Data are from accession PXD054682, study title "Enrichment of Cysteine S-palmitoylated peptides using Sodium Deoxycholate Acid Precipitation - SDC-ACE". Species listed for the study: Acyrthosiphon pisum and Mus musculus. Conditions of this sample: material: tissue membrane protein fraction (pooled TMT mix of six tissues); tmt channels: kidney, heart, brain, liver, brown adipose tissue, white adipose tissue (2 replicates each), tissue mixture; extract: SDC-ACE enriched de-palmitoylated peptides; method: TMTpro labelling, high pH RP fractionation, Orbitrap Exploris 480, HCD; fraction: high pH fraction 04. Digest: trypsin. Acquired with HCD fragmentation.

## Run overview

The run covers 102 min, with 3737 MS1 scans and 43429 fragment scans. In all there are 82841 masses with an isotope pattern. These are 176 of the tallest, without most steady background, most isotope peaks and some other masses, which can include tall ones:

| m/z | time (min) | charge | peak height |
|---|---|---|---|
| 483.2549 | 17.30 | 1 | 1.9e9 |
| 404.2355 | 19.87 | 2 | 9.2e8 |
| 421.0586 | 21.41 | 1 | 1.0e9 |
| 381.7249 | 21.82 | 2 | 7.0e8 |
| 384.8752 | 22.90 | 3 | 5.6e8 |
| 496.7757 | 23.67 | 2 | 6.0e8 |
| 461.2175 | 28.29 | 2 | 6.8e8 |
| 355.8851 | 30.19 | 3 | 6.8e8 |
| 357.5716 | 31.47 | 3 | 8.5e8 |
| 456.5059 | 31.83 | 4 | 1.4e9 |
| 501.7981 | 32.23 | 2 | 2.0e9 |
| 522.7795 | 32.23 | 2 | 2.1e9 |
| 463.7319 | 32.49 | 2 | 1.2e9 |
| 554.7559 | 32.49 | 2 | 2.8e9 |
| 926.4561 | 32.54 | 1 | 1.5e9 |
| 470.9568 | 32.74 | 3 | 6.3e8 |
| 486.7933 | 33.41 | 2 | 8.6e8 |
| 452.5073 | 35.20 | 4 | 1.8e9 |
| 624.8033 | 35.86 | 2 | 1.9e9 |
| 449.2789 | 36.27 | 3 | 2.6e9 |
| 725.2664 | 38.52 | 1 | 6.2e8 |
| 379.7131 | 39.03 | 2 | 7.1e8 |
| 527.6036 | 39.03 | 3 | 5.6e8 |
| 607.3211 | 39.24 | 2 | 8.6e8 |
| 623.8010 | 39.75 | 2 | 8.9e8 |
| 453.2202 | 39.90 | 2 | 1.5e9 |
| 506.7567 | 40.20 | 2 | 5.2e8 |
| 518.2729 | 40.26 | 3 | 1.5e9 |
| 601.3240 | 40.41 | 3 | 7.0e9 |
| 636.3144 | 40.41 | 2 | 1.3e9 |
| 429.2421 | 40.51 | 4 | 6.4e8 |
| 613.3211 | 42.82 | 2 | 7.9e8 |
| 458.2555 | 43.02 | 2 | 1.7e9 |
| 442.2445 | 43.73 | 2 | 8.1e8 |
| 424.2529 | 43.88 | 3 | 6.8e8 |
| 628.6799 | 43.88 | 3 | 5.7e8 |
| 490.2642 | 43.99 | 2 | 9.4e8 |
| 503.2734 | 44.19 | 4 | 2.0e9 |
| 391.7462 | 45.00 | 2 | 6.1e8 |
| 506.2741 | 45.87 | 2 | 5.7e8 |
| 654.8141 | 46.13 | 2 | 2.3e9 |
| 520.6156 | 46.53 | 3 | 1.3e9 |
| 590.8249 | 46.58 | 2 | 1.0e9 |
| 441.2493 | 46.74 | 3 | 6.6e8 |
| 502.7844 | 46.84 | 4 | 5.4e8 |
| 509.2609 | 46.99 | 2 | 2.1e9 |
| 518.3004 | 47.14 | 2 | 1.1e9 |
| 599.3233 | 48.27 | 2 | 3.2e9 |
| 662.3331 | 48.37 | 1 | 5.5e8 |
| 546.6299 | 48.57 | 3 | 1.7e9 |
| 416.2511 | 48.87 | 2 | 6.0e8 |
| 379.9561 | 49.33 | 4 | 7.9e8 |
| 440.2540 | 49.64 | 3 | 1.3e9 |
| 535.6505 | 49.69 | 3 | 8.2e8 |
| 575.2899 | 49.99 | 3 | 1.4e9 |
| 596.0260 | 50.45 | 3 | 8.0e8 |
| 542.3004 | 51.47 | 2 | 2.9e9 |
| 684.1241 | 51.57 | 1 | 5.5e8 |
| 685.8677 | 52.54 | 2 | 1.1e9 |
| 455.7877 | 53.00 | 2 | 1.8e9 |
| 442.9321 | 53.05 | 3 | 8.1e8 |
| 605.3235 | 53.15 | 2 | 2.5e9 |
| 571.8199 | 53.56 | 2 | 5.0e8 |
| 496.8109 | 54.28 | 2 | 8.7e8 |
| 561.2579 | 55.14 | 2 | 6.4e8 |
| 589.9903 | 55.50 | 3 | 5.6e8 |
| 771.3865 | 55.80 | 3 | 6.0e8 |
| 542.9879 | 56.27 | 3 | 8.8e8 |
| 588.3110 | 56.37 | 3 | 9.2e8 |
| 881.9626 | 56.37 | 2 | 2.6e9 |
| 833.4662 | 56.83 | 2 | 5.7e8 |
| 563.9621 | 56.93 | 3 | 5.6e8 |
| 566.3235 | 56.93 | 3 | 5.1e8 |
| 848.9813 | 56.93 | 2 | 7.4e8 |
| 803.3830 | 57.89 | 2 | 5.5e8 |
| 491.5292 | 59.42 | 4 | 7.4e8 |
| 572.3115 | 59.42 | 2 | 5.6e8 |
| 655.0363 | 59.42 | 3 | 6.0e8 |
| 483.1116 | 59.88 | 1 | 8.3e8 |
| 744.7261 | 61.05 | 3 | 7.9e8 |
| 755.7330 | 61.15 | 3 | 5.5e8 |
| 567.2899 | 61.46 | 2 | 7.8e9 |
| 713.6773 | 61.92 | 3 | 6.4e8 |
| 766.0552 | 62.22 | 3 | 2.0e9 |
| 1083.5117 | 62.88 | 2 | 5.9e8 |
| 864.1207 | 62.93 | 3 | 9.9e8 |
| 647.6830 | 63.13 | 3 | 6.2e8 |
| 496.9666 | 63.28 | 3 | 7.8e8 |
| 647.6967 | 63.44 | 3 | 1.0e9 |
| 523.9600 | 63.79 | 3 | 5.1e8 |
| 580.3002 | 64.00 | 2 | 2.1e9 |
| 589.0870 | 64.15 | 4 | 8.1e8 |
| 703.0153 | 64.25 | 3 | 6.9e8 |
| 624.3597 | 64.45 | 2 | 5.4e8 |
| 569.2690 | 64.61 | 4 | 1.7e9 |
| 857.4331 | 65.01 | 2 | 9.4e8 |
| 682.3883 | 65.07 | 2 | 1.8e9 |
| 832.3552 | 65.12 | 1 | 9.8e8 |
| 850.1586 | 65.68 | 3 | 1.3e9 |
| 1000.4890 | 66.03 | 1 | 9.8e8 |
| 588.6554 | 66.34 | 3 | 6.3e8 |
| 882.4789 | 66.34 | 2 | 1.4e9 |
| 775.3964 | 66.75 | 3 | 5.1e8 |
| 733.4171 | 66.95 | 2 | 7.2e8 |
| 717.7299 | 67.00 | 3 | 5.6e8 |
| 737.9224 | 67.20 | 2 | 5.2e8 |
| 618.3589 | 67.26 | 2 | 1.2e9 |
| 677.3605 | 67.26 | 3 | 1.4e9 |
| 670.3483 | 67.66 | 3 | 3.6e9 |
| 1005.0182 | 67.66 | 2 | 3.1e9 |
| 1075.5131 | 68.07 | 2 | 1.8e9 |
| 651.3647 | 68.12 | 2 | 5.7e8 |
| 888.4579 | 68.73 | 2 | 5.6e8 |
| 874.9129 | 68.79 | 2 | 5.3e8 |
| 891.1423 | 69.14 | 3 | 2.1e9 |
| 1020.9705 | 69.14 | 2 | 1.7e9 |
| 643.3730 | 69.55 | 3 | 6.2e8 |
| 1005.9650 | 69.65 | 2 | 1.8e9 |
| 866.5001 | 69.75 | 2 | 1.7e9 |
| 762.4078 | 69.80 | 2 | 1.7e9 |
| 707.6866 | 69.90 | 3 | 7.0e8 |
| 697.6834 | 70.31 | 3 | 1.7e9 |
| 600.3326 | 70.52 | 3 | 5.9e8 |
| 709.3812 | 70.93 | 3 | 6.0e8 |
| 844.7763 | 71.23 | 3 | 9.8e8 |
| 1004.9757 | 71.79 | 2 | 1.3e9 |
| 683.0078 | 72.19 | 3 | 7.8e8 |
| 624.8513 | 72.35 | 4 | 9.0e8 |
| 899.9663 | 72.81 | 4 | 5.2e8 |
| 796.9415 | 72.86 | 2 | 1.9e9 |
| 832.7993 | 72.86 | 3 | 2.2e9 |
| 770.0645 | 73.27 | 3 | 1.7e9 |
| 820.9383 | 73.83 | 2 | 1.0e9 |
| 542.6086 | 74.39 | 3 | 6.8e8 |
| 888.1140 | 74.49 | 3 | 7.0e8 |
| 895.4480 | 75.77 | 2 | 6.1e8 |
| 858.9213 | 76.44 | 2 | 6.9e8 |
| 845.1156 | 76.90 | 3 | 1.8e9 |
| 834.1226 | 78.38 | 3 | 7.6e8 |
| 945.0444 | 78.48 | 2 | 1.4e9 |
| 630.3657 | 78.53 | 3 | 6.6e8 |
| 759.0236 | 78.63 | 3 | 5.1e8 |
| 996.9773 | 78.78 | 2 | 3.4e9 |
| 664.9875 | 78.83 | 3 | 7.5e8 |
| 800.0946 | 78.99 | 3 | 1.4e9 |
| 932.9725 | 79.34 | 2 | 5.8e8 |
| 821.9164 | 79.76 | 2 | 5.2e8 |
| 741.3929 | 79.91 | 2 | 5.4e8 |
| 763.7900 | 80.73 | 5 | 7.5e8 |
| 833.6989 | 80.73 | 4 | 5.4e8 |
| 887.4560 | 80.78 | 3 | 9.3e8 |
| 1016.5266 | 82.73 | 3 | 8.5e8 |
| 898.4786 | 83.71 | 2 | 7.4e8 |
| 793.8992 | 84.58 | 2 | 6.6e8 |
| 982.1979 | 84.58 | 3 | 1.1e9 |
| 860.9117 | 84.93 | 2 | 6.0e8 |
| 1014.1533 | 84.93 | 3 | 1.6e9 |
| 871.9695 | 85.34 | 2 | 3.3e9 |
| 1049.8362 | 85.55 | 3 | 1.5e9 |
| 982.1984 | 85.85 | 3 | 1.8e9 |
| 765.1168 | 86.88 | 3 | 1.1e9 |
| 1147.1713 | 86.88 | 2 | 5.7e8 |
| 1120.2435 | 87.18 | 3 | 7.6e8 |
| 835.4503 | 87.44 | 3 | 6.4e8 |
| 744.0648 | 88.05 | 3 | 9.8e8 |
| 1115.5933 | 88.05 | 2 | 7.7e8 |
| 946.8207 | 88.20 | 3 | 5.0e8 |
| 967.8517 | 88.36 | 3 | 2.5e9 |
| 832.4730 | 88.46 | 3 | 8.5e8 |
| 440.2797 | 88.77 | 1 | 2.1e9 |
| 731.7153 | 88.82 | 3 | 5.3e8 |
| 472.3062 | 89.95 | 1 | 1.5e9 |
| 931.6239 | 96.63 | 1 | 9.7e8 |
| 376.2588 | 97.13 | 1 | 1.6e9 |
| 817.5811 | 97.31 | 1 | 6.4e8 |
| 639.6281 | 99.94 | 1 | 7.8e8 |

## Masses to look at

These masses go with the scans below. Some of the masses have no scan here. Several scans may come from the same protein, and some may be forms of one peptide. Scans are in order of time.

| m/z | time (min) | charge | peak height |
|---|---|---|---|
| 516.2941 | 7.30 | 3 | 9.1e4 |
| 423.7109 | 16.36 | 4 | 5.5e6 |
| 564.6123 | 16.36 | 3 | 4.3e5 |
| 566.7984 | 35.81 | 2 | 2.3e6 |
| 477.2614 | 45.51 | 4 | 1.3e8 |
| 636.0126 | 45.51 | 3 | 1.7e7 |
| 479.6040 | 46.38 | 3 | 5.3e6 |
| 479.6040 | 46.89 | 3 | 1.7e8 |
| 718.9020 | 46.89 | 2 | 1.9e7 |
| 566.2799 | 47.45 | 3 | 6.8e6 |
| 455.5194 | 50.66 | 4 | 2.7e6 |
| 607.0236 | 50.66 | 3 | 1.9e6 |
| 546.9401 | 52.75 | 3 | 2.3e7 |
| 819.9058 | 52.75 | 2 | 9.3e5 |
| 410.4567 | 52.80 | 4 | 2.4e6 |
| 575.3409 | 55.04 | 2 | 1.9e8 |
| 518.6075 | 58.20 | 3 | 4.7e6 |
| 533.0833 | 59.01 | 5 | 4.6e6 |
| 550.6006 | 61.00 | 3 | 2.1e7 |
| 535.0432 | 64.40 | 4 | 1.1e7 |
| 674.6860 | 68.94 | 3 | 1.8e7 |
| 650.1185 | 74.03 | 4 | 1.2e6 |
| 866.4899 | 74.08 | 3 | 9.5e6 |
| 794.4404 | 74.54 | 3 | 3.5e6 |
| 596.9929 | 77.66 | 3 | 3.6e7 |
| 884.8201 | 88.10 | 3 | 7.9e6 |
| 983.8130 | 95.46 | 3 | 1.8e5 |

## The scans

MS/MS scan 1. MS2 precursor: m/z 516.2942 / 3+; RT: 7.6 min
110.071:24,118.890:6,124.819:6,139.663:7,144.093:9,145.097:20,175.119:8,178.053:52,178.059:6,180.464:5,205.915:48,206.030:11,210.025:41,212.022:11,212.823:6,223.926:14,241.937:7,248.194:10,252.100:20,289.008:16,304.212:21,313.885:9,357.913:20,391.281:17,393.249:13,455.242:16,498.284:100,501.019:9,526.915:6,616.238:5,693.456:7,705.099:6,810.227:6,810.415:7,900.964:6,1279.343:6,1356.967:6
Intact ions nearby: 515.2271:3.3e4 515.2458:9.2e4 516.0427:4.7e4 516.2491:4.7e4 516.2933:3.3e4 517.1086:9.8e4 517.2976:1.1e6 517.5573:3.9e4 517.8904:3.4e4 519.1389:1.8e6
Proposed sequence: no confident match

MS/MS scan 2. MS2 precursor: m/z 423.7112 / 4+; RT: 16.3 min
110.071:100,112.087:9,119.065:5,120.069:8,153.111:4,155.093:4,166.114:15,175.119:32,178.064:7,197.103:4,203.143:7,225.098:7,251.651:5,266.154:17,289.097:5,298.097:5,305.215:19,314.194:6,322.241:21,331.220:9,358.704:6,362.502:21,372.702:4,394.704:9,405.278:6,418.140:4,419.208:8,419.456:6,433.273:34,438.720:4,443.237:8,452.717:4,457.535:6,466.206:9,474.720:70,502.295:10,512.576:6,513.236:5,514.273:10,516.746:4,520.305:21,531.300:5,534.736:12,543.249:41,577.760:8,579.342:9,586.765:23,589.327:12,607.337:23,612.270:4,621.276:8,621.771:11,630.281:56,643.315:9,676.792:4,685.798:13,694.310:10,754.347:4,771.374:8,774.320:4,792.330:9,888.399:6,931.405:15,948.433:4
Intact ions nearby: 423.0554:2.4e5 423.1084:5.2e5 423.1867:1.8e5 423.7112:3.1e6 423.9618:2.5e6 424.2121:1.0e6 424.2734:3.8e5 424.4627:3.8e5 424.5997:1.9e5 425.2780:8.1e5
Proposed sequence: [TMTpro]-QSSHC[Carbamidomethyl]QEAERR [0.99]
Labelled peaks:
- 110.07: immonium H
- 112.09: immonium R-NH3
- 166.11: y2++
- 175.12: y1
- 197.10: int(SH-CO)
- 225.10: int(SH)
- 266.15: y4++
- 289.10: int(C[Carbamidomethyl]Q)
- 298.10: int(HC[Carbamidomethyl])
- 305.22: tag ion
- 314.19: y2-NH3
- 331.22: y2
- 362.50: y8+++
- 372.70: b4++
- 394.70: y6++
- 405.28: a1
- 418.14: int(C[Carbamidomethyl]QE)
- 419.21: parent-H2O++++
- 419.46: parent-NH3++++
- 433.27: b1
- 443.24: y3-NH3
- 452.72: b5++
- 466.21: y7-NH3++
- 474.72: y7++
- 502.30: b2-H2O
- 514.27: y4-NH3
- 516.75: b6++
- 520.31: b2
- 531.30: y4
- 534.74: y8-NH3++
- 543.25: y8++
- 577.76: y9-H2O++
- 579.34: a3
- 586.77: y9++
- 589.33: b3-H2O
- 607.34: b3
- 621.28: y10-H2O++
- 621.77: y10-NH3++
- 630.28: y10++
- 643.32: y5-NH3
- 771.37: y6-NH3
- 931.41: y7-NH3
- 948.43: y7

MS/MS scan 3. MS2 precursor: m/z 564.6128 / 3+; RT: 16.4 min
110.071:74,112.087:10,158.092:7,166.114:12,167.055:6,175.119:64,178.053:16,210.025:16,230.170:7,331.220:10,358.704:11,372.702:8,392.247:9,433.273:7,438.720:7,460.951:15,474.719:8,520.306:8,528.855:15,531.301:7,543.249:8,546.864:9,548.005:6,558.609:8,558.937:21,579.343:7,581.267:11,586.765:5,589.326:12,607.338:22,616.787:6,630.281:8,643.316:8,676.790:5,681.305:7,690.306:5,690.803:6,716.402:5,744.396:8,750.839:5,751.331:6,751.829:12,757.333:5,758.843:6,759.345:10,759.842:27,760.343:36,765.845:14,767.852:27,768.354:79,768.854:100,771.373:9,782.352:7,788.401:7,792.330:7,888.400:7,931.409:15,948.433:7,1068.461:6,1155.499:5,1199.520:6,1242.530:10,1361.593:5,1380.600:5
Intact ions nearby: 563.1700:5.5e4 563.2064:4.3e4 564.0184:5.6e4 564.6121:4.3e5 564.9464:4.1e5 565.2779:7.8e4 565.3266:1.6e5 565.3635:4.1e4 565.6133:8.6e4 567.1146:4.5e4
The same neutral mass as scan 2, at another charge and at about the same time. Shared peaks include scan 2's y2, y2++, y4, y7, y7++, y8++, y9++ and y10++.
Proposed sequence: [TMTpro]-QSSHC[Carbamidomethyl]QEAERR [0.99]
Labelled peaks:
- 110.07: immonium H
- 112.09: immonium R-NH3
- 158.09: y1-NH3
- 166.11: y2++
- 175.12: y1
- 331.22: y2
- 372.70: b4++
- 433.27: b1
- 474.72: y7++
- 520.31: b2
- 531.30: y4
- 543.25: y8++
- 558.61: parent-H2O+++
- 558.94: parent-NH3+++
- 579.34: a3
- 581.27: b7++
- 586.77: y9++
- 589.33: b3-H2O
- 607.34: b3
- 616.79: b8++
- 630.28: y10++
- 643.32: y5-NH3
- 681.31: b9++
- 716.40: a4
- 744.40: b4
- 750.84: b10-NH3++
- 771.37: y6-NH3
- 788.40: y6
- 931.41: y7-NH3
- 948.43: y7
- 1068.46: y8-NH3
- 1155.50: y9-NH3
- 1242.53: y10-NH3

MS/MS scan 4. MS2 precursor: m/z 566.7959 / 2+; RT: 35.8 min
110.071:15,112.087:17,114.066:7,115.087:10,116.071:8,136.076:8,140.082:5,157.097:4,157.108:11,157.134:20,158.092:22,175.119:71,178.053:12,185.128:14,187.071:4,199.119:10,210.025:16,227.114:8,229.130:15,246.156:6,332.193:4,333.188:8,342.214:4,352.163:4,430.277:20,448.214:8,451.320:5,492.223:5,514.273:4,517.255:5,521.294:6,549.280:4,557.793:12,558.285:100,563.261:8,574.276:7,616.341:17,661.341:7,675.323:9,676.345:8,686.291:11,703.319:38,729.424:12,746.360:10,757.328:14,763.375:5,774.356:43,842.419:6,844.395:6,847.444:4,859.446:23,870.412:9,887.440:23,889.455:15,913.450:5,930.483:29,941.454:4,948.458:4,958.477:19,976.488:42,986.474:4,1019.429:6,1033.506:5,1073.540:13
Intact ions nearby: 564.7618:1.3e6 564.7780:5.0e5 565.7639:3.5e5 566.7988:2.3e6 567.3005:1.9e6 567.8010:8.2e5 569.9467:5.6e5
Proposed sequence: RSC[Carbamidomethyl]LGEALAR [0.85]
Labelled peaks:
- 112.09: immonium R-NH3
- 157.11: y1-H2O
- 157.13: int(AL-CO)
- 158.09: y1-NH3
- 175.12: y1
- 185.13: int(AL)
- 187.07: int(GE)
- 227.11: b2-NH3
- 229.13: y2-NH3
- 246.16: y2
- 342.21: y3-NH3
- 352.16: b6++
- 430.28: y4
- 517.26: b4
- 557.79: parent-H2O++
- 558.29: parent-NH3++
- 574.28: b5
- 616.34: y6
- 675.32: a6
- 686.29: b6-NH3
- 703.32: b6
- 729.42: y7
- 746.36: a7
- 757.33: b7-NH3
- 774.36: b7
- 859.45: a8
- 870.41: b8-NH3
- 887.44: b8
- 889.46: y8
- 930.48: a9
- 941.45: b9-NH3
- 958.48: b9
- 976.49: y9

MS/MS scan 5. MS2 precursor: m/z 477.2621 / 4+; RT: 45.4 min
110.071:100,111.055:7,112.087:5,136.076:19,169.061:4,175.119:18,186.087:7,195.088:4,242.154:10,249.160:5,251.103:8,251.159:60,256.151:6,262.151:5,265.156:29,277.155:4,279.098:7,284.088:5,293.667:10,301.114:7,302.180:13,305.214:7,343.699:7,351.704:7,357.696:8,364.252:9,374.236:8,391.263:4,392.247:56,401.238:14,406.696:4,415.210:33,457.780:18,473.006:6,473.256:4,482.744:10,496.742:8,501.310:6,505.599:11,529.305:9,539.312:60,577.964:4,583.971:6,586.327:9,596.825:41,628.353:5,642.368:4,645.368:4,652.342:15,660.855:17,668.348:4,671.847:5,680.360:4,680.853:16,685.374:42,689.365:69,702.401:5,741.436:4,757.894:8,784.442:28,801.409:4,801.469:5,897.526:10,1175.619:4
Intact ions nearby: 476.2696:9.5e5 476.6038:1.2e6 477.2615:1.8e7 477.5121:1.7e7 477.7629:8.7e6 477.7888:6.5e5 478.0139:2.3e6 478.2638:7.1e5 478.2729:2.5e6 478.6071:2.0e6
Proposed sequence: [TMTpro]-SHGQDYLVGNRLSR [0.99]
Labelled peaks:
- 110.07: immonium H
- 112.09: immonium R-NH3
- 136.08: immonium Y
- 175.12: y1
- 186.09: int(GQ)
- 195.09: int(HG)
- 249.16: int(YL-CO)
- 251.10: int(DY-CO)
- 256.15: b2-H2O++
- 262.15: y2
- 265.16: b2++
- 277.16: int(YL)
- 279.10: int(DY)
- 293.67: b3++
- 301.11: int(GQD)
- 305.21: tag ion
- 351.70: y6++
- 357.70: b4++
- 364.25: a1
- 392.25: b1
- 401.24: y7++
- 406.70: b5-NH3++
- 415.21: b5++
- 457.78: y8++
- 473.01: parent-NH3++++
- 473.26: parent-NH3++++ M+1
- 496.74: b6++
- 501.31: a2
- 505.60: y13+++
- 529.31: b2
- 539.31: y9++
- 586.33: b3
- 596.83: y10++
- 628.35: y5-NH3
- 652.34: y11-NH3++
- 660.86: y11++
- 680.36: y12-H2O++
- 680.85: y12-NH3++
- 685.37: y6-NH3
- 689.37: y12++
- 702.40: y6
- 757.89: y13++
- 784.44: y7-NH3
- 801.47: y7
- 897.53: y8-NH3
- 1175.62: y10-NH3

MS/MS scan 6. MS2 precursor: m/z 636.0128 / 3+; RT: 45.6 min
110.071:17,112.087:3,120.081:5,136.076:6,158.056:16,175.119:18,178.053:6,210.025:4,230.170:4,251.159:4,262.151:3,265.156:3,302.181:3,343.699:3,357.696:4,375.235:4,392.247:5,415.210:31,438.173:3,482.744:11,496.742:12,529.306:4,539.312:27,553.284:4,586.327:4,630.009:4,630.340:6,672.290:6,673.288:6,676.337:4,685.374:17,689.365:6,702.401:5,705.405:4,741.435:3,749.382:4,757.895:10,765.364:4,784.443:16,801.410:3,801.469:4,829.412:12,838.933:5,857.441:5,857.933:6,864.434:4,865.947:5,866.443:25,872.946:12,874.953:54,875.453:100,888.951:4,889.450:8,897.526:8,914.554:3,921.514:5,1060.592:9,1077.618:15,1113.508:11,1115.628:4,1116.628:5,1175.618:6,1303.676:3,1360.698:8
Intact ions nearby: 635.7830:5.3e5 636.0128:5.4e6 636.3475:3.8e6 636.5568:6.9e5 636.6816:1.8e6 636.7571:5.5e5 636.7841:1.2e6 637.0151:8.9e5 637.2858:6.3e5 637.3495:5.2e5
The same neutral mass as scan 5, at another charge and at about the same time. Shared peaks include that scan's b6++, y1, y2, y6, y7, y9++, y12++ and y13++.
Proposed sequence: [TMTpro]-SHGQDYLVGNRLSR [0.99]
Labelled peaks:
- 110.07: immonium H
- 112.09: immonium R-NH3
- 136.08: immonium Y
- 175.12: y1
- 262.15: y2
- 265.16: b2++
- 357.70: b4++
- 375.24: y3
- 392.25: b1
- 415.21: b5++
- 438.17: int(HGQD)
- 496.74: b6++
- 529.31: b2
- 539.31: y9++
- 553.28: b7++
- 586.33: b3
- 630.01: parent-H2O+++
- 630.34: parent-NH3+++
- 685.37: y6-NH3
- 689.37: y12++
- 702.40: y6
- 749.38: y13-NH3++
- 757.90: y13++
- 784.44: y7-NH3
- 801.47: y7
- 829.41: b5
- 897.53: y8-NH3
- 914.55: y8
- 1060.59: y9-NH3
- 1077.62: y9
- 1175.62: y10-NH3
- 1303.68: y11-NH3
- 1360.70: y12-NH3

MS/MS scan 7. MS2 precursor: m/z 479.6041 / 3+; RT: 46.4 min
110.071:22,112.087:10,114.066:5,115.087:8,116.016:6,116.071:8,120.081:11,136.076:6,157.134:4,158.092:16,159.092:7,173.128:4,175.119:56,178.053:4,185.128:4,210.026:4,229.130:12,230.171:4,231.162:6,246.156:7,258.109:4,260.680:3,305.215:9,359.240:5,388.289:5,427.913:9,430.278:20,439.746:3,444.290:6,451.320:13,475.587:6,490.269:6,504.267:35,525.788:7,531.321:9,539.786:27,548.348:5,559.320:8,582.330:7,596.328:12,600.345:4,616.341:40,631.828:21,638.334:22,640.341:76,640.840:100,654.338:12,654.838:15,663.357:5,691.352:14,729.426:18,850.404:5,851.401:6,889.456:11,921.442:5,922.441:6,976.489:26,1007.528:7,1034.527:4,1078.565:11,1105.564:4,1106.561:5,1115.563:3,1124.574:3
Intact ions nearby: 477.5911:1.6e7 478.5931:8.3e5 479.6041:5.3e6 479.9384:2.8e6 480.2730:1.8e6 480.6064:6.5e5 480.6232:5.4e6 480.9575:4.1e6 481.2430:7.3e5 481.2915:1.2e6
Compared with scan 4, this peptide measures about 304.21 Da heavier. Recurring here: that scan's y1, y2, y4, y6, y7, y8 and y9. Moved by the same mass, divided by the ion's charge: scan 4's b6 to 1007.53, b6++ to 504.27, b7 to 1078.57.
Proposed sequence: [TMTpro]-RSC[Carbamidomethyl]LGEALAR [0.65]; alternatively [TMTpro]-RSC[Carbamidomethyl]IGEALAR [0.35]
Labelled peaks (best match):
- 112.09: immonium R-NH3
- 157.13: int(AL-CO)
- 158.09: y1-NH3
- 175.12: y1
- 185.13: int(AL)
- 229.13: y2-NH3
- 231.16: b1++
- 246.16: y2
- 258.11: int(GEA)
- 305.22: tag ion
- 359.24: y3
- 430.28: y4
- 439.75: b5++
- 504.27: b6++
- 531.32: b2-NH3
- 539.79: b7++
- 548.35: b2
- 559.32: y5
- 596.33: b8++
- 616.34: y6
- 691.35: b3-NH3
- 729.43: y7
- 889.46: y8
- 976.49: y9
- 1007.53: b6
- 1078.57: b7

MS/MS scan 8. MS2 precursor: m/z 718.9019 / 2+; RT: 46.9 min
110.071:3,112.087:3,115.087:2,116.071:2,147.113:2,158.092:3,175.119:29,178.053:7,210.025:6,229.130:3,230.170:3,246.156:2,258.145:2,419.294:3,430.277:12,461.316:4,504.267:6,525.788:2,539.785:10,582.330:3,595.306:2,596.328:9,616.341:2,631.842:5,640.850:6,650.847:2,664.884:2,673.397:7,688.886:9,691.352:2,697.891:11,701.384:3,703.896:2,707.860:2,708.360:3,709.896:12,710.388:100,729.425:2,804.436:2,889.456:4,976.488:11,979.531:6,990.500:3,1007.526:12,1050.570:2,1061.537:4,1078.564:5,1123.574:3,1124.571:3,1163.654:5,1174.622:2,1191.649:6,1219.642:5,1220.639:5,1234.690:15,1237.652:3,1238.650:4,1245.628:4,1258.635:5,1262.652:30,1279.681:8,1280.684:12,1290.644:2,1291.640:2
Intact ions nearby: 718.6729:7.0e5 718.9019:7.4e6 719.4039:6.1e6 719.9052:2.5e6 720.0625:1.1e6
Against scan 4, the neutral mass is about 304.21 Da heavier. The peaks in common include scan 4's y1, y2, y4, y6, y7, y8 and y9. Moved by the same mass, divided by the ion's charge: that scan's b6 to 1007.53, b6++ to 504.27, b7 to 1078.56, b8 to 1191.65.
Proposed sequence: [TMTpro]-RSC[Carbamidomethyl]LGEALAR [0.65]; alternatively [TMTpro]-RSC[Carbamidomethyl]IGEALAR [0.35]
Labelled peaks (best match):
- 112.09: immonium R-NH3
- 158.09: y1-NH3
- 175.12: y1
- 229.13: y2-NH3
- 246.16: y2
- 430.28: y4
- 461.32: b1
- 504.27: b6++
- 539.79: b7++
- 596.33: b8++
- 616.34: y6
- 631.84: b9++
- 691.35: b3-NH3
- 709.90: parent-H2O++
- 710.39: parent-NH3++
- 729.43: y7
- 804.44: b4-NH3
- 889.46: y8
- 976.49: y9
- 979.53: a6
- 990.50: b6-NH3
- 1007.53: b6
- 1050.57: a7
- 1061.54: b7-NH3
- 1078.56: b7
- 1163.65: a8
- 1174.62: b8-NH3
- 1191.65: b8

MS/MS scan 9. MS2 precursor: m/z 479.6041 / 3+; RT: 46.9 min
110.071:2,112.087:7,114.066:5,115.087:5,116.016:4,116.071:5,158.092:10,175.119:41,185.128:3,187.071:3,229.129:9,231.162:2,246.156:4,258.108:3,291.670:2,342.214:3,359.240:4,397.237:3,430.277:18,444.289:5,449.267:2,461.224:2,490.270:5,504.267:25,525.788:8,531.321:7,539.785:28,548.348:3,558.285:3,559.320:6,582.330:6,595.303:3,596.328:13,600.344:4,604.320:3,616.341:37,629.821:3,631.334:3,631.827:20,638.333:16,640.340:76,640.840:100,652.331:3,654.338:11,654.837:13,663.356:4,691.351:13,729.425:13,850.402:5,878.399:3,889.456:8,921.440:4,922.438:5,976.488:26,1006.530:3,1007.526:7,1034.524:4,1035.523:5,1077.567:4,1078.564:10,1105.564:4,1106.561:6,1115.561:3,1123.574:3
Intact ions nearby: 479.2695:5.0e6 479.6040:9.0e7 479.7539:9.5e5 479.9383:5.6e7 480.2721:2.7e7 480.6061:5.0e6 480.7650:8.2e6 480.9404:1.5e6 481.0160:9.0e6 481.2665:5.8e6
Against scan 4, the neutral mass is about 304.21 Da heavier. Recurring here: scan 4's y1, y2, y4, y6, y7, y8 and y9. Shifted by that mass, divided by the ion's charge: scan 4's b6 to 1007.53, b6++ to 504.27, b7 to 1078.56.
Proposed sequence: [TMTpro]-RSC[Carbamidomethyl]LGEALAR [0.65]; alternatively [TMTpro]-RSC[Carbamidomethyl]IGEALAR [0.35]
Labelled peaks (best match):
- 112.09: immonium R-NH3
- 158.09: y1-NH3
- 175.12: y1
- 185.13: int(AL)
- 187.07: int(GE)
- 229.13: y2-NH3
- 231.16: b1++
- 246.16: y2
- 258.11: int(GEA)
- 342.21: y3-NH3
- 359.24: y3
- 430.28: y4
- 504.27: b6++
- 531.32: b2-NH3
- 539.79: b7++
- 548.35: b2
- 559.32: y5
- 596.33: b8++
- 616.34: y6
- 691.35: b3-NH3
- 729.43: y7
- 889.46: y8
- 976.49: y9
- 1007.53: b6
- 1078.56: b7

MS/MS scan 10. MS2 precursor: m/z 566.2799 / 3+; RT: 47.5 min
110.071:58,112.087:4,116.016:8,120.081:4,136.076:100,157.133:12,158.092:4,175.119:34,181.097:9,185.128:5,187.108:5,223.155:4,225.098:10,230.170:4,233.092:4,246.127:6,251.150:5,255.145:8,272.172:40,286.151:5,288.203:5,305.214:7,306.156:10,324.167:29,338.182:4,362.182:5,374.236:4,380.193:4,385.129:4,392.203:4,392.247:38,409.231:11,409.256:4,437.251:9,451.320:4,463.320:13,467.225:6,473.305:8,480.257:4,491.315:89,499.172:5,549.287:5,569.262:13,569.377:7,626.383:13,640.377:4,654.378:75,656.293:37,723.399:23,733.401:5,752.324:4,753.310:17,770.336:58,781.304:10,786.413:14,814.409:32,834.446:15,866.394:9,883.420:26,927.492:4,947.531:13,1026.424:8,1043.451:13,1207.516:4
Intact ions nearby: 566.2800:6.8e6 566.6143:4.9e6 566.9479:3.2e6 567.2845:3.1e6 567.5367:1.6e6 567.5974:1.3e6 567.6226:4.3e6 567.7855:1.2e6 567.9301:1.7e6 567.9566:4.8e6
Proposed sequence: [TMTpro]-SVYC[Carbamidomethyl]LNSC[Carbamidomethyl]HPR [0.99]
Labelled peaks:
- 110.07: immonium H
- 112.09: immonium R-NH3
- 136.08: immonium Y
- 158.09: y1-NH3
- 175.12: y1
- 255.15: y2-NH3
- 272.17: y2
- 305.21: tag ion
- 385.13: int(SC[Carbamidomethyl]H)
- 392.20: y3-NH3
- 392.25: b1
- 409.23: y3
- 463.32: a2
- 473.31: b2-H2O
- 491.32: b2
- 499.17: int(NSC[Carbamidomethyl]H)
- 569.26: y4
- 626.38: a3
- 654.38: b3
- 656.29: y5
- 752.32: y6-H2O
- 753.31: y6-NH3
- 770.34: y6
- 786.41: a4
- 814.41: b4
- 866.39: y7-NH3
- 883.42: y7
- 927.49: b5
- 1026.42: y8-NH3
- 1043.45: y8

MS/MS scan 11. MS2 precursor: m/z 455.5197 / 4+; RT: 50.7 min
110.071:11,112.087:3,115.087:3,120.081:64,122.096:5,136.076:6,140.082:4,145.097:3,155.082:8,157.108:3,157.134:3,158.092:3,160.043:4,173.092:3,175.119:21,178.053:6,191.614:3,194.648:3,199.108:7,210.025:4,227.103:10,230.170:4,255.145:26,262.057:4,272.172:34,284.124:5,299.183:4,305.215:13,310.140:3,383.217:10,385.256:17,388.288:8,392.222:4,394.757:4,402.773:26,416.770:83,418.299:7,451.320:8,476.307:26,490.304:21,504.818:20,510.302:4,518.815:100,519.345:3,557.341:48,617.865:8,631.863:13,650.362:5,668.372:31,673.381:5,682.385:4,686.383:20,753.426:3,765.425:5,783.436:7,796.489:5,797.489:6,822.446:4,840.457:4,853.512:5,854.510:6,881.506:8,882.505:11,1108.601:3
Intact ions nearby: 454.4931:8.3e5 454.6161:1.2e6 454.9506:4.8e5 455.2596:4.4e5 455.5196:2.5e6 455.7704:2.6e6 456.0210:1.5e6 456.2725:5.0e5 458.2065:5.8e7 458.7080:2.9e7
Proposed sequence: RAATK[TMTpro]FGPETAIPR [0.99]
Labelled peaks:
- 112.09: immonium R-NH3
- 120.08: immonium F
- 145.10: int(AT-CO)
- 155.08: int(GP)
- 157.11: y1-H2O
- 158.09: y1-NH3
- 173.09: int(AT)
- 175.12: y1
- 191.61: b4-H2O++
- 199.11: int(PE-CO)
- 227.10: int(PE)
- 255.15: y2-NH3
- 272.17: y2
- 284.12: int(GPE)
- 299.18: b3
- 305.22: tag ion
- 383.22: y7-H2O++
- 385.26: y3
- 392.22: y7++
- 416.77: b5++
- 490.30: b6++
- 510.30: b7-NH3++
- 518.82: b7++
- 557.34: y5
- 631.86: b9++
- 668.37: y6-H2O
- 673.38: b10-H2O++
- 682.39: b10++
- 686.38: y6
- 765.43: y7-H2O
- 783.44: y7
- 822.45: y8-H2O
- 840.46: y8

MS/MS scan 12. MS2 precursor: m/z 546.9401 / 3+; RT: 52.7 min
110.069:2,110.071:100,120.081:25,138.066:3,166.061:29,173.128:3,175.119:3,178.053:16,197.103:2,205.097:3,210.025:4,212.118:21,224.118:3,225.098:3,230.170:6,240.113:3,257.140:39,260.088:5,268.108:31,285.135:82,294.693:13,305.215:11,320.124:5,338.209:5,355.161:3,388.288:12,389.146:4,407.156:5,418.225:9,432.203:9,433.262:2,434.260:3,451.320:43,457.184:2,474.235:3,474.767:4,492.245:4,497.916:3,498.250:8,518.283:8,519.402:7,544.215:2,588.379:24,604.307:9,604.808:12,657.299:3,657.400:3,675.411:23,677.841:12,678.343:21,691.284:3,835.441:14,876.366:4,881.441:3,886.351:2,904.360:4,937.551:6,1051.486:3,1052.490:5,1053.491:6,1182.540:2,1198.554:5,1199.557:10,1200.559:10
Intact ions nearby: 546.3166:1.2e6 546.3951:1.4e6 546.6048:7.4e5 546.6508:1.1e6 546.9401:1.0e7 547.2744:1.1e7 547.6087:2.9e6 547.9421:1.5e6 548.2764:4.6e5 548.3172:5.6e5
Proposed sequence: FHFGDSLC[Carbamidomethyl]SHK[TMTpro] [0.99]
Labelled peaks:
- 110.07: immonium H
- 120.08: immonium F
- 197.10: int(SH-CO)
- 205.10: int(FG)
- 225.10: int(SH)
- 257.14: a2
- 260.09: int(GDS)
- 285.14: b2
- 294.69: y2++
- 305.22: tag ion
- 320.12: int(FGD)
- 338.21: y3++
- 407.16: int(FGDS)
- 418.23: y4++
- 432.20: b3
- 451.32: y1
- 457.18: int(HFGD)
- 474.77: y5++
- 497.92: y10+++
- 518.28: y6++
- 588.38: y2
- 604.31: y8++
- 604.81: y8++ M+1
- 657.40: y3-H2O
- 675.41: y3
- 677.84: y9++
- 691.28: b6
- 835.44: y4

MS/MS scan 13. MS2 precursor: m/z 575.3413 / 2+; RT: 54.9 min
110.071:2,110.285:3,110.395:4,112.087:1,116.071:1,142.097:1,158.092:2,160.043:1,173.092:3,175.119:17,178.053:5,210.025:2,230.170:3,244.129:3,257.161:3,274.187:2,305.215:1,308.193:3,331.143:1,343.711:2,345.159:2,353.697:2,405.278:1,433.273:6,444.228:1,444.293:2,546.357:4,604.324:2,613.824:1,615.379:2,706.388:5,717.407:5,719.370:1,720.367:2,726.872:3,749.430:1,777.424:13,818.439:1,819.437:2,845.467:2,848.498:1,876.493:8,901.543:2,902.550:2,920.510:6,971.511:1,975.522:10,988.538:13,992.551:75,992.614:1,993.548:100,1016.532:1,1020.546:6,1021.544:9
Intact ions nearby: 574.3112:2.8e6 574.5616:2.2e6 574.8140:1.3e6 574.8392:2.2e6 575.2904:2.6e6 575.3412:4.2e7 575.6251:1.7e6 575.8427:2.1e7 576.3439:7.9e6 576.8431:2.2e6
Proposed sequence: [TMTpro]-QLC[Carbamidomethyl]AVVR [0.99]
Labelled peaks:
- 112.09: immonium R-NH3
- 158.09: y1-NH3
- 175.12: y1
- 257.16: y2-NH3
- 274.19: y2
- 305.22: tag ion
- 405.28: a1
- 433.27: b1
- 444.29: y4
- 546.36: b2
- 604.32: y5
- 706.39: b3
- 717.41: y6
- 749.43: a4
- 777.42: b4
- 848.50: a5
- 876.49: b5

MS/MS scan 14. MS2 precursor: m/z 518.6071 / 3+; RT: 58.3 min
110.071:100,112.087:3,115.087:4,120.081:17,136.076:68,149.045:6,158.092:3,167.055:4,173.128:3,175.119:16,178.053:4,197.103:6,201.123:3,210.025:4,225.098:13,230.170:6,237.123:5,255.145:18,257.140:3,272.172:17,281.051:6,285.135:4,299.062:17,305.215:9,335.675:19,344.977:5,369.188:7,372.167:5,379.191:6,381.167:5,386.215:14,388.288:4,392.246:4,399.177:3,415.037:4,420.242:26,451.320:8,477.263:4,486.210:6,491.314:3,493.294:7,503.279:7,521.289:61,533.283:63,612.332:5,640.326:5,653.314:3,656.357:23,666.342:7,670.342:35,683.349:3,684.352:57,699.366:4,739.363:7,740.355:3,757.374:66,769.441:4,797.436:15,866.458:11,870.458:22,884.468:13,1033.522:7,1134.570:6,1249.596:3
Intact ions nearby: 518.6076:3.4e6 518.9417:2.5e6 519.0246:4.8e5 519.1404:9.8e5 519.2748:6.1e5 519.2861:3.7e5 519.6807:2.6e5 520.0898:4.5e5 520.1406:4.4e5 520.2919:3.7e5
Proposed sequence: [TMTpro]-DTYLSHFNPR [0.99]
Labelled peaks:
- 110.07: immonium H
- 112.09: immonium R-NH3
- 120.08: immonium F
- 136.08: immonium Y
- 158.09: y1-NH3
- 173.13: int(LS-CO)
- 175.12: y1
- 197.10: int(SH-CO)
- 201.12: int(LS)
- 225.10: int(SH)
- 255.15: y2-NH3
- 257.14: int(HF-CO)
- 272.17: y2
- 285.14: int(HF)
- 305.22: tag ion
- 335.68: y5++
- 369.19: y3-NH3
- 372.17: int(SHF)
- 379.19: y6++
- 386.22: y3
- 392.25: a1
- 399.18: int(HFN)
- 420.24: b1
- 486.21: int(SHFN)
- 493.29: a2
- 503.28: b2-H2O
- 521.29: b2
- 533.28: y4
- 653.31: y5-NH3
- 656.36: a3
- 666.34: b3-H2O
- 670.34: y5
- 684.35: b3
- 739.36: y6-H2O
- 757.37: y6
- 769.44: a4
- 797.44: b4
- 866.46: b5-H2O
- 870.46: y7
- 884.47: b5
- 1033.52: y8
- 1134.57: y9

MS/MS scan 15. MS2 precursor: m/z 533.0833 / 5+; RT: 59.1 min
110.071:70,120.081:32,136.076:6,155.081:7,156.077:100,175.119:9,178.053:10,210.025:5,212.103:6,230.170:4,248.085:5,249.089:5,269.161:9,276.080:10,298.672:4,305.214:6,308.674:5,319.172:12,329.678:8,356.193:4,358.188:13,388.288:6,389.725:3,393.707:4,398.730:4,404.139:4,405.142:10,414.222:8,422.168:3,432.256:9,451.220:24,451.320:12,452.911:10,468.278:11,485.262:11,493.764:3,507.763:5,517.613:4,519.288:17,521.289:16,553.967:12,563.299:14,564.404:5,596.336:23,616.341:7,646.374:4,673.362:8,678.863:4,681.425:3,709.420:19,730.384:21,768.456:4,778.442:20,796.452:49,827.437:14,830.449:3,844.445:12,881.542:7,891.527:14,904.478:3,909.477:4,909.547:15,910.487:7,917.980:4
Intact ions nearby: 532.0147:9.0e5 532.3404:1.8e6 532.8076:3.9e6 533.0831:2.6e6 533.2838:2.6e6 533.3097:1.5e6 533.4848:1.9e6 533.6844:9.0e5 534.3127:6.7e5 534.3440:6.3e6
Proposed sequence: [TMTpro]-TDHGADIVSRPPHFPGGPSLGSR [0.99]
Labelled peaks:
- 110.07: immonium H
- 120.08: immonium F
- 155.08: int(PG)
- 175.12: y1
- 212.10: int(PGG)
- 305.21: tag ion
- 308.67: y6++
- 319.17: y3
- 329.68: b3++
- 358.19: b4++
- 393.71: b5++
- 414.22: y9++
- 432.26: y4
- 451.22: b6++
- 452.91: b10+++
- 485.26: b11+++
- 507.76: b7++
- 517.61: b12+++
- 519.29: y5
- 521.29: b2
- 563.30: b13+++
- 616.34: y6
- 673.36: y7
- 678.86: b10++
- 730.38: y8
- 827.44: y9
- 844.45: b13++
- 917.98: b14++

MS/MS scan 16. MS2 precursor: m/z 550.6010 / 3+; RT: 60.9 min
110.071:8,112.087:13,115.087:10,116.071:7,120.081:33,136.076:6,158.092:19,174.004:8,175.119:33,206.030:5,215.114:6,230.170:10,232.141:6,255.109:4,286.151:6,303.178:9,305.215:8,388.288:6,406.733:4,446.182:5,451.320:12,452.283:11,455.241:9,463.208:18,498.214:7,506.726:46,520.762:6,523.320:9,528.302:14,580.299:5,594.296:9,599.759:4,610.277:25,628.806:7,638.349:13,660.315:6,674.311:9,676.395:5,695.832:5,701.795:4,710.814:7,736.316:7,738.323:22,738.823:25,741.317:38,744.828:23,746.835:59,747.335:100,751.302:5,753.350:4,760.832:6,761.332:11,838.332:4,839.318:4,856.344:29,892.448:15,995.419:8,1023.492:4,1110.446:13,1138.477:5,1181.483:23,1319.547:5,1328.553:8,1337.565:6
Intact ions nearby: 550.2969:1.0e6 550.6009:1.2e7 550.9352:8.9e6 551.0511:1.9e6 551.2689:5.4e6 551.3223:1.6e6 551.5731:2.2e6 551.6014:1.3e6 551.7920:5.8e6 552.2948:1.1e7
Proposed sequence: [TMTpro]-FADRDMFC[Carbamidomethyl]AGR [0.99]
Labelled peaks:
- 112.09: immonium R-NH3
- 120.08: immonium F
- 158.09: y1-NH3
- 175.12: y1
- 215.11: y2-NH3
- 232.14: y2
- 286.15: y3-NH3
- 303.18: y3
- 305.22: tag ion
- 446.18: y4-NH3
- 452.28: b1
- 455.24: b5++
- 463.21: y4
- 498.21: y8-NH3++
- 506.73: y8++
- 520.76: b6++
- 523.32: b2
- 594.30: b7++
- 599.76: y10++
- 610.28: y5
- 638.35: b3
- 674.31: b8++
- 741.32: y6
- 838.33: y7-H2O
- 839.32: y7-NH3
- 856.34: y7
- 892.45: b5-NH3
- 995.42: y8-NH3
- 1023.49: b6-NH3
- 1110.45: y9-NH3
- 1181.48: y10-NH3

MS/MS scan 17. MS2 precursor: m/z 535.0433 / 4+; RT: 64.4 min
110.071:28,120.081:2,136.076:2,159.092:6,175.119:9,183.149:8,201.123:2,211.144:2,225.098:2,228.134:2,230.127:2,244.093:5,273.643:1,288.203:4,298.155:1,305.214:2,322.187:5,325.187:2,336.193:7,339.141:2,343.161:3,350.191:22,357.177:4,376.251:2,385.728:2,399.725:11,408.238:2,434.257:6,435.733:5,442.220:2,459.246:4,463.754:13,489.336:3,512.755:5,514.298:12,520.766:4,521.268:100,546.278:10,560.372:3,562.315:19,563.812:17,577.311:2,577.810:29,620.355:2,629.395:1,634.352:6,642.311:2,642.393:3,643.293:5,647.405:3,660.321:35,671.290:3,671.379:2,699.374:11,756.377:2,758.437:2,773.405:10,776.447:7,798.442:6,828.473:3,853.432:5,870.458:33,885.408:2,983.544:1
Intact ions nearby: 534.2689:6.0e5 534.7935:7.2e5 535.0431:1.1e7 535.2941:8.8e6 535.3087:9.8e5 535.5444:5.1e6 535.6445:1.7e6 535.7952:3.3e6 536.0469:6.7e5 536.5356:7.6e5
Proposed sequence: [TMTpro]-EQHVQDIIPINSHFR [0.99]
Labelled peaks:
- 110.07: immonium H
- 120.08: immonium F
- 175.12: y1
- 183.15: int(IP-CO)
- 211.14: int(IP)
- 225.10: int(SH)
- 228.13: int(VQ)
- 230.13: y3++
- 244.09: int(QD)
- 273.64: y4++
- 305.21: tag ion
- 322.19: y2
- 325.19: int(PIN)
- 339.14: int(NSH)
- 343.16: int(VQD)
- 350.19: b3++
- 357.18: int(QDI)
- 399.73: b4++
- 434.26: b1
- 435.73: y7++
- 442.22: y3-NH3
- 459.25: y3
- 463.75: b5++
- 512.76: b6-NH3++
- 521.27: b6++
- 546.28: y4
- 562.32: b2
- 577.81: b7++
- 634.35: b8++
- 642.31: y5-H2O
- 643.29: y5-NH3
- 660.32: y5
- 671.38: a3
- 699.37: b3
- 756.38: y6-NH3
- 773.41: y6
- 798.44: b4
- 853.43: y7-NH3
- 870.46: y7
- 983.54: y8

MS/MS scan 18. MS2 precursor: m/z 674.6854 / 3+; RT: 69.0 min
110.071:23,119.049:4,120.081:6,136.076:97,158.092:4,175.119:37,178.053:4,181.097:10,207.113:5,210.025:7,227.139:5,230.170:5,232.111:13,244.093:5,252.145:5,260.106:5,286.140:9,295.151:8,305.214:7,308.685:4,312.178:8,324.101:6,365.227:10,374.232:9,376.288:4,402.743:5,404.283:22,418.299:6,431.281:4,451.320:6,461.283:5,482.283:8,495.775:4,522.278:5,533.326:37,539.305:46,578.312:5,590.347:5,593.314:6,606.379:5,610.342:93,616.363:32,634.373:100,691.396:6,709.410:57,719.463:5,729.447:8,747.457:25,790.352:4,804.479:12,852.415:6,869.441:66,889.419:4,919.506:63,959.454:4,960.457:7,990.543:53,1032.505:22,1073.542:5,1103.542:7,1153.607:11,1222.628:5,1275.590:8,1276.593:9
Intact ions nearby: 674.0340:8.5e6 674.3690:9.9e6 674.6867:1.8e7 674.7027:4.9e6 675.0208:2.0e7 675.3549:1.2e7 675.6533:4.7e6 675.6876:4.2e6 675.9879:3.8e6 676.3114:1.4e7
Proposed sequence: [TMTpro]-VETIGDAYC[Carbamidomethyl]VAGGLHR [0.99]
Labelled peaks:
- 110.07: immonium H
- 136.08: immonium Y
- 158.09: y1-NH3
- 175.12: y1
- 232.11: int(C[Carbamidomethyl]V-CO)
- 244.09: int(GDA)
- 260.11: int(C[Carbamidomethyl]V)
- 286.14: int(IGD)
- 295.15: y2-NH3
- 305.21: tag ion
- 312.18: y2
- 324.10: int(YC[Carbamidomethyl])
- 376.29: a1
- 404.28: b1
- 482.28: y4
- 522.28: y5-NH3
- 533.33: b2
- 539.31: y5
- 593.31: y6-NH3
- 606.38: a3
- 610.34: y6
- 616.36: b3-H2O
- 634.37: b3
- 709.41: y7
- 719.46: a4
- 729.45: b4-H2O
- 747.46: b4
- 804.48: b5
- 852.42: y8-NH3
- 869.44: y8
- 919.51: b6
- 990.54: b7
- 1032.51: y9
- 1103.54: y10
- 1153.61: b8
- 1275.59: y12
- 1276.59: y12 M+1

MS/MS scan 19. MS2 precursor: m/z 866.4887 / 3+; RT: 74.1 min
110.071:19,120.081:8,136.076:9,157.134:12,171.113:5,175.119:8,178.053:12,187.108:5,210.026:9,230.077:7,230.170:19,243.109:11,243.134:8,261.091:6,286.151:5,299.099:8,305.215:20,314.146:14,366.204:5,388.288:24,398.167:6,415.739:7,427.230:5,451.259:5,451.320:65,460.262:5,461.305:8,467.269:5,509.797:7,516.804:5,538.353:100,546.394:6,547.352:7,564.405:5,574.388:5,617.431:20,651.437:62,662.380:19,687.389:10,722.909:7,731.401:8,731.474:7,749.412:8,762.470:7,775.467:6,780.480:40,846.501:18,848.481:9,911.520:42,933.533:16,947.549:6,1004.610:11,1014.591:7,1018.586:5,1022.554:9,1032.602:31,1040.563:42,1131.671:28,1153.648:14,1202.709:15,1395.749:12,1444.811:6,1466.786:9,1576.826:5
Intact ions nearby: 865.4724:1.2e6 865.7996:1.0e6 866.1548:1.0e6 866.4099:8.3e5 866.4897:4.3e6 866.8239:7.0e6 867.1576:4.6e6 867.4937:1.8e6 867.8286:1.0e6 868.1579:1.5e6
Proposed sequence: AIK[TMTpro]NDSVVAGGGAIEMELSK[TMTpro] [0.99]
Labelled peaks:
- 157.13: a2
- 171.11: int(VA)
- 187.11: int(SV)
- 230.08: int(ND)
- 243.11: int(AGGG)
- 243.13: int(IE)
- 261.09: int(EM)
- 305.22: tag ion
- 451.32: y1
- 467.27: b6++
- 516.80: b7++
- 538.35: y2
- 546.39: int(IK[TMTpro])
- 547.35: int(K[TMTpro]N)
- 617.43: b3
- 651.44: y3
- 662.38: int(K[TMTpro]ND)
- 687.39: b12++
- 722.91: b13++
- 731.47: b4
- 749.41: int(K[TMTpro]NDS)
- 762.47: y4-H2O
- 775.47: int(IK[TMTpro]ND)
- 780.48: y4
- 846.50: b5
- 911.52: y5
- 933.53: b6
- 1004.61: a7
- 1014.59: b7-H2O
- 1022.55: y6-H2O
- 1032.60: b7
- 1040.56: y6
- 1131.67: b8
- 1153.65: y7
- 1202.71: b9
- 1395.75: y11
- 1444.81: b13
- 1466.79: y12

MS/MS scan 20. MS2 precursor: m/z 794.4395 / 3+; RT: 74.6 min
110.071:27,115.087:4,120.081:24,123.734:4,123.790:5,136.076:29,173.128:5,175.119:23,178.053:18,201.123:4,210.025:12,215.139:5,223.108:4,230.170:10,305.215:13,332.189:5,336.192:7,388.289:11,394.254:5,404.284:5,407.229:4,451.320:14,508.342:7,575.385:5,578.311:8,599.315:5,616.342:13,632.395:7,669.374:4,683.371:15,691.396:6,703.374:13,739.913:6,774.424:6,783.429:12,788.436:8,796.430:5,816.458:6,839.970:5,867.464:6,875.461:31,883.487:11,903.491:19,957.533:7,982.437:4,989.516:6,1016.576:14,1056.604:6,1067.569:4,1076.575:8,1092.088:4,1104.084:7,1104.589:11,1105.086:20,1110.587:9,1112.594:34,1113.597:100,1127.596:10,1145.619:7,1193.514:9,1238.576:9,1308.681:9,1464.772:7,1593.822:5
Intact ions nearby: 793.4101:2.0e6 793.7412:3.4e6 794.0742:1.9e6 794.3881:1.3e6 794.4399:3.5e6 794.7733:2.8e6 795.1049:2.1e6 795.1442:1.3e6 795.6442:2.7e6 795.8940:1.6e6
Proposed sequence: [TMTpro]-VIDREGVYEISLSPTGVSR [0.99]
Labelled peaks:
- 136.08: immonium Y
- 175.12: y1
- 305.22: tag ion
- 404.28: b1
- 599.32: y6-NH3
- 616.34: y6
- 632.40: b3
- 683.37: b9++
- 703.37: y7
- 739.91: b10++
- 774.42: b11-H2O++
- 783.43: b11++
- 788.44: parent-H2O+++
- 816.46: y8
- 839.97: b12++
- 875.46: y16++
- 883.49: b13++
- 903.49: y9
- 957.53: b6-NH3
- 989.52: y18++
- 1016.58: y10
- 1056.60: b7-NH3
- 1145.62: y11
- 1308.68: y12
- 1464.77: y14
- 1593.82: y15

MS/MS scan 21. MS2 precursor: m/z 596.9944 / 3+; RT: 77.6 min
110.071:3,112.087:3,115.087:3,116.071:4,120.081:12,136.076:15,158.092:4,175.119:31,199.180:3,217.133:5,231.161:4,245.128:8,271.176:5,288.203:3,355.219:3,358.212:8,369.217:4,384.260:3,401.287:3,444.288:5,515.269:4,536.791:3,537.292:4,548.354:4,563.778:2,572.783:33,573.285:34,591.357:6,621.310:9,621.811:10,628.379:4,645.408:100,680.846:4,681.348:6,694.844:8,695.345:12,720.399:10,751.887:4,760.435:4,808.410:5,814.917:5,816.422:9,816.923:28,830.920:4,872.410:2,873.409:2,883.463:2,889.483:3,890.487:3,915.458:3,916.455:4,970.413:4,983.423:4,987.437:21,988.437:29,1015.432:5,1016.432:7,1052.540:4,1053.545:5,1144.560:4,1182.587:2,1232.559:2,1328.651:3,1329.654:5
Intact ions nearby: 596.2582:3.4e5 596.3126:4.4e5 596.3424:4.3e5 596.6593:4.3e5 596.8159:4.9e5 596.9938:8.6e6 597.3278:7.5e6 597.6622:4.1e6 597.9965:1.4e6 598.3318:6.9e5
Proposed sequence: [TMTpro]-RFEYEDPFLIR [0.99]
Labelled peaks:
- 112.09: immonium R-NH3
- 120.08: immonium F
- 136.08: immonium Y
- 158.09: y1-NH3
- 175.12: y1
- 217.13: int(PF-CO)
- 231.16: b1++
- 245.13: int(PF)
- 271.18: y2-NH3
- 288.20: y2
- 358.21: int(PFL)
- 369.22: b3++
- 384.26: y3-NH3
- 401.29: y3
- 515.27: b5++
- 548.35: y4
- 563.78: b6-H2O++
- 572.78: b6++
- 573.29: b6++ M+1
- 591.36: b2-NH3
- 621.31: b7++
- 621.81: b7++ M+1
- 628.38: y5-NH3
- 645.41: y5
- 694.84: b8++
- 695.35: b8++ M+1
- 720.40: b3-NH3
- 760.44: y6
- 883.46: b4-NH3
- 889.48: y7
- 890.49: y7 M+1
- 1052.54: y8
- 1053.55: y8 M+1
- 1144.56: b6
- 1328.65: y10

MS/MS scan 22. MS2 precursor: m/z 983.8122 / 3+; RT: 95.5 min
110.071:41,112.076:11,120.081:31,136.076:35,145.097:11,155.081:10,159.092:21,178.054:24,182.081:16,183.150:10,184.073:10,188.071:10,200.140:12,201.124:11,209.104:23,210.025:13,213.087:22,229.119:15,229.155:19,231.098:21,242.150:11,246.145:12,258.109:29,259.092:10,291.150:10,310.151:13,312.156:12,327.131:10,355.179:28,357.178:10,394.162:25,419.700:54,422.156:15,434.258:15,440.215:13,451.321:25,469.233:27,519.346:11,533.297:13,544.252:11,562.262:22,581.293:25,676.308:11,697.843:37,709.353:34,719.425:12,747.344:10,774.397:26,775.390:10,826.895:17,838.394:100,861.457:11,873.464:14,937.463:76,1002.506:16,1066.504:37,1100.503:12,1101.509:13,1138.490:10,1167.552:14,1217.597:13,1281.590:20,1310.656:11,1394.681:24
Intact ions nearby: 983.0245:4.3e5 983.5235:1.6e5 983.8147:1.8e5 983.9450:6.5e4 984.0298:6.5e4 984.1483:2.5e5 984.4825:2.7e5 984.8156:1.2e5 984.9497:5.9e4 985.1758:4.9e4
Proposed sequence: [TMTpro]-EM[Oxidation]QEVETNLQEVVFDYLHATAY [0.99]
Labelled peaks:
- 110.07: immonium H
- 120.08: immonium F
- 136.08: immonium Y
- 182.08: y1
- 201.12: int(EV-CO)
- 209.10: int(HA)
- 213.09: int(ET-H2O)
- 229.12: int(EV)
- 231.10: int(ET)
- 242.15: int(LQ)
- 258.11: int(QE)
- 310.15: int(HAT)
- 357.18: int(QEV)
- 434.26: b1
- 544.25: y5-H2O
- 562.26: y5
- 581.29: b2
- 709.35: b3
- 774.40: b4-CH4SO
- 838.39: b4
- 873.46: b5-CH4SO
- 937.46: b5
- 1002.51: b6-CH4SO
- 1066.50: b6
- 1100.50: y9
- 1101.51: y9 M+1
- 1167.55: b7
- 1217.60: b8-CH4SO
- 1281.59: b8
- 1394.68: b9

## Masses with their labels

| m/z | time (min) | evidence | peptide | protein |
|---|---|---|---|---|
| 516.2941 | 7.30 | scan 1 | unknown | - |
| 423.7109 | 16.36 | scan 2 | [TMTpro]-QSSHC[Carbamidomethyl]QEAERR | Gucy1a1 |
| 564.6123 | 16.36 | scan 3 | [TMTpro]-QSSHC[Carbamidomethyl]QEAERR | Gucy1a1 |
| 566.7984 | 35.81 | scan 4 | RSC[Carbamidomethyl]LGEALAR | Cyp2d9 (or a close relative) |
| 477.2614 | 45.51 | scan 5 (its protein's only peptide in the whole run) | [TMTpro]-SHGQDYLVGNRLSR | Gsta3 (rests on one peptide) |
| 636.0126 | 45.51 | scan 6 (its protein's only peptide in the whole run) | [TMTpro]-SHGQDYLVGNRLSR | Gsta3 (rests on one peptide) |
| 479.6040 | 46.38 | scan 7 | [TMTpro]-RSC[Carbamidomethyl]LGEALAR (I or L uncertain) | Cyp2d9 (or a close relative) |
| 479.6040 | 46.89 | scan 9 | [TMTpro]-RSC[Carbamidomethyl]LGEALAR (I or L uncertain) | Cyp2d9 (or a close relative) |
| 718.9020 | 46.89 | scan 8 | [TMTpro]-RSC[Carbamidomethyl]LGEALAR (I or L uncertain) | Cyp2d9 (or a close relative) |
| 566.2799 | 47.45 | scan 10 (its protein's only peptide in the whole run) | [TMTpro]-SVYC[Carbamidomethyl]LNSC[Carbamidomethyl]HPR | Fastkd2 (rests on one peptide) |
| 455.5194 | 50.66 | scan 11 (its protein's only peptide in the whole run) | RAATK[TMTpro]FGPETAIPR | Coq10a (rests on one peptide) |
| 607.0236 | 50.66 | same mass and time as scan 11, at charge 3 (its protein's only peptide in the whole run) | RAATK[TMTpro]FGPETAIPR | Coq10a (rests on one peptide) |
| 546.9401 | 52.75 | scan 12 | FHFGDSLC[Carbamidomethyl]SHK[TMTpro] | Pmpcb |
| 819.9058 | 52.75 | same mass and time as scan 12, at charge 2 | FHFGDSLC[Carbamidomethyl]SHK[TMTpro] | Pmpcb |
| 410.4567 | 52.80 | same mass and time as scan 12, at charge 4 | FHFGDSLC[Carbamidomethyl]SHK[TMTpro] | Pmpcb |
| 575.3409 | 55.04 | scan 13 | [TMTpro]-QLC[Carbamidomethyl]AVVR | Cyp2d9 |
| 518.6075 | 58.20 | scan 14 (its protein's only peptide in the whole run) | [TMTpro]-DTYLSHFNPR | Nnmt (rests on one peptide) |
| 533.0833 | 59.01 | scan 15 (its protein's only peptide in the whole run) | [TMTpro]-TDHGADIVSRPPHFPGGPSLGSR | Map4 (rests on one peptide) |
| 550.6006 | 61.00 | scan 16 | [TMTpro]-FADRDMFC[Carbamidomethyl]AGR | Cct7 |
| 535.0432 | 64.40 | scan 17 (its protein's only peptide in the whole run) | [TMTpro]-EQHVQDIIPINSHFR | Ocrl (rests on one peptide) |
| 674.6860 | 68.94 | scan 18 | [TMTpro]-VETIGDAYC[Carbamidomethyl]VAGGLHR | Gucy1a1 |
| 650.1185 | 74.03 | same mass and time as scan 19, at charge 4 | AIK[TMTpro]NDSVVAGGGAIEMELSK[TMTpro] | Cct7 |
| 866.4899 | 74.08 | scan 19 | AIK[TMTpro]NDSVVAGGGAIEMELSK[TMTpro] | Cct7 |
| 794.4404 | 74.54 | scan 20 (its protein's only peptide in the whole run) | [TMTpro]-VIDREGVYEISLSPTGVSR | Alkbh3 (rests on one peptide) |
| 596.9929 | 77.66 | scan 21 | [TMTpro]-RFEYEDPFLIR | Cyp2d9 |
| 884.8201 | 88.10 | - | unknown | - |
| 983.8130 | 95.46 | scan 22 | [TMTpro]-EM[Oxidation]QEVETNLQEVVFDYLHATAY | Pmpcb |

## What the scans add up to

- Scans 2, 3 and 18: 2 peptides of Guanylate cyclase soluble subunit alpha-1 (Gucy1a1, Q9ERL9). These scans cover residues 172-182 and 525-540 of its 691 residues.
- Scans 4, 7, 8, 9, 13 and 21: 3 peptides of Cytochrome P450 2D9 (Cyp2d9, P11714). These scans cover residues 197-207, 444-453 and 494-500 of its 504 residues. 1 of the peptides could also come from a close relative.
- Scans 12 and 22: 2 peptides of Mitochondrial-processing peptidase subunit beta (Pmpcb, Q9CXT8). These scans cover residues 181-202 and 258-268 of its 489 residues.
- Scans 16 and 19: 2 peptides of T-complex protein 1 subunit eta (Cct7, P80313). These scans cover residues 303-313 and 399-418 of its 544 residues.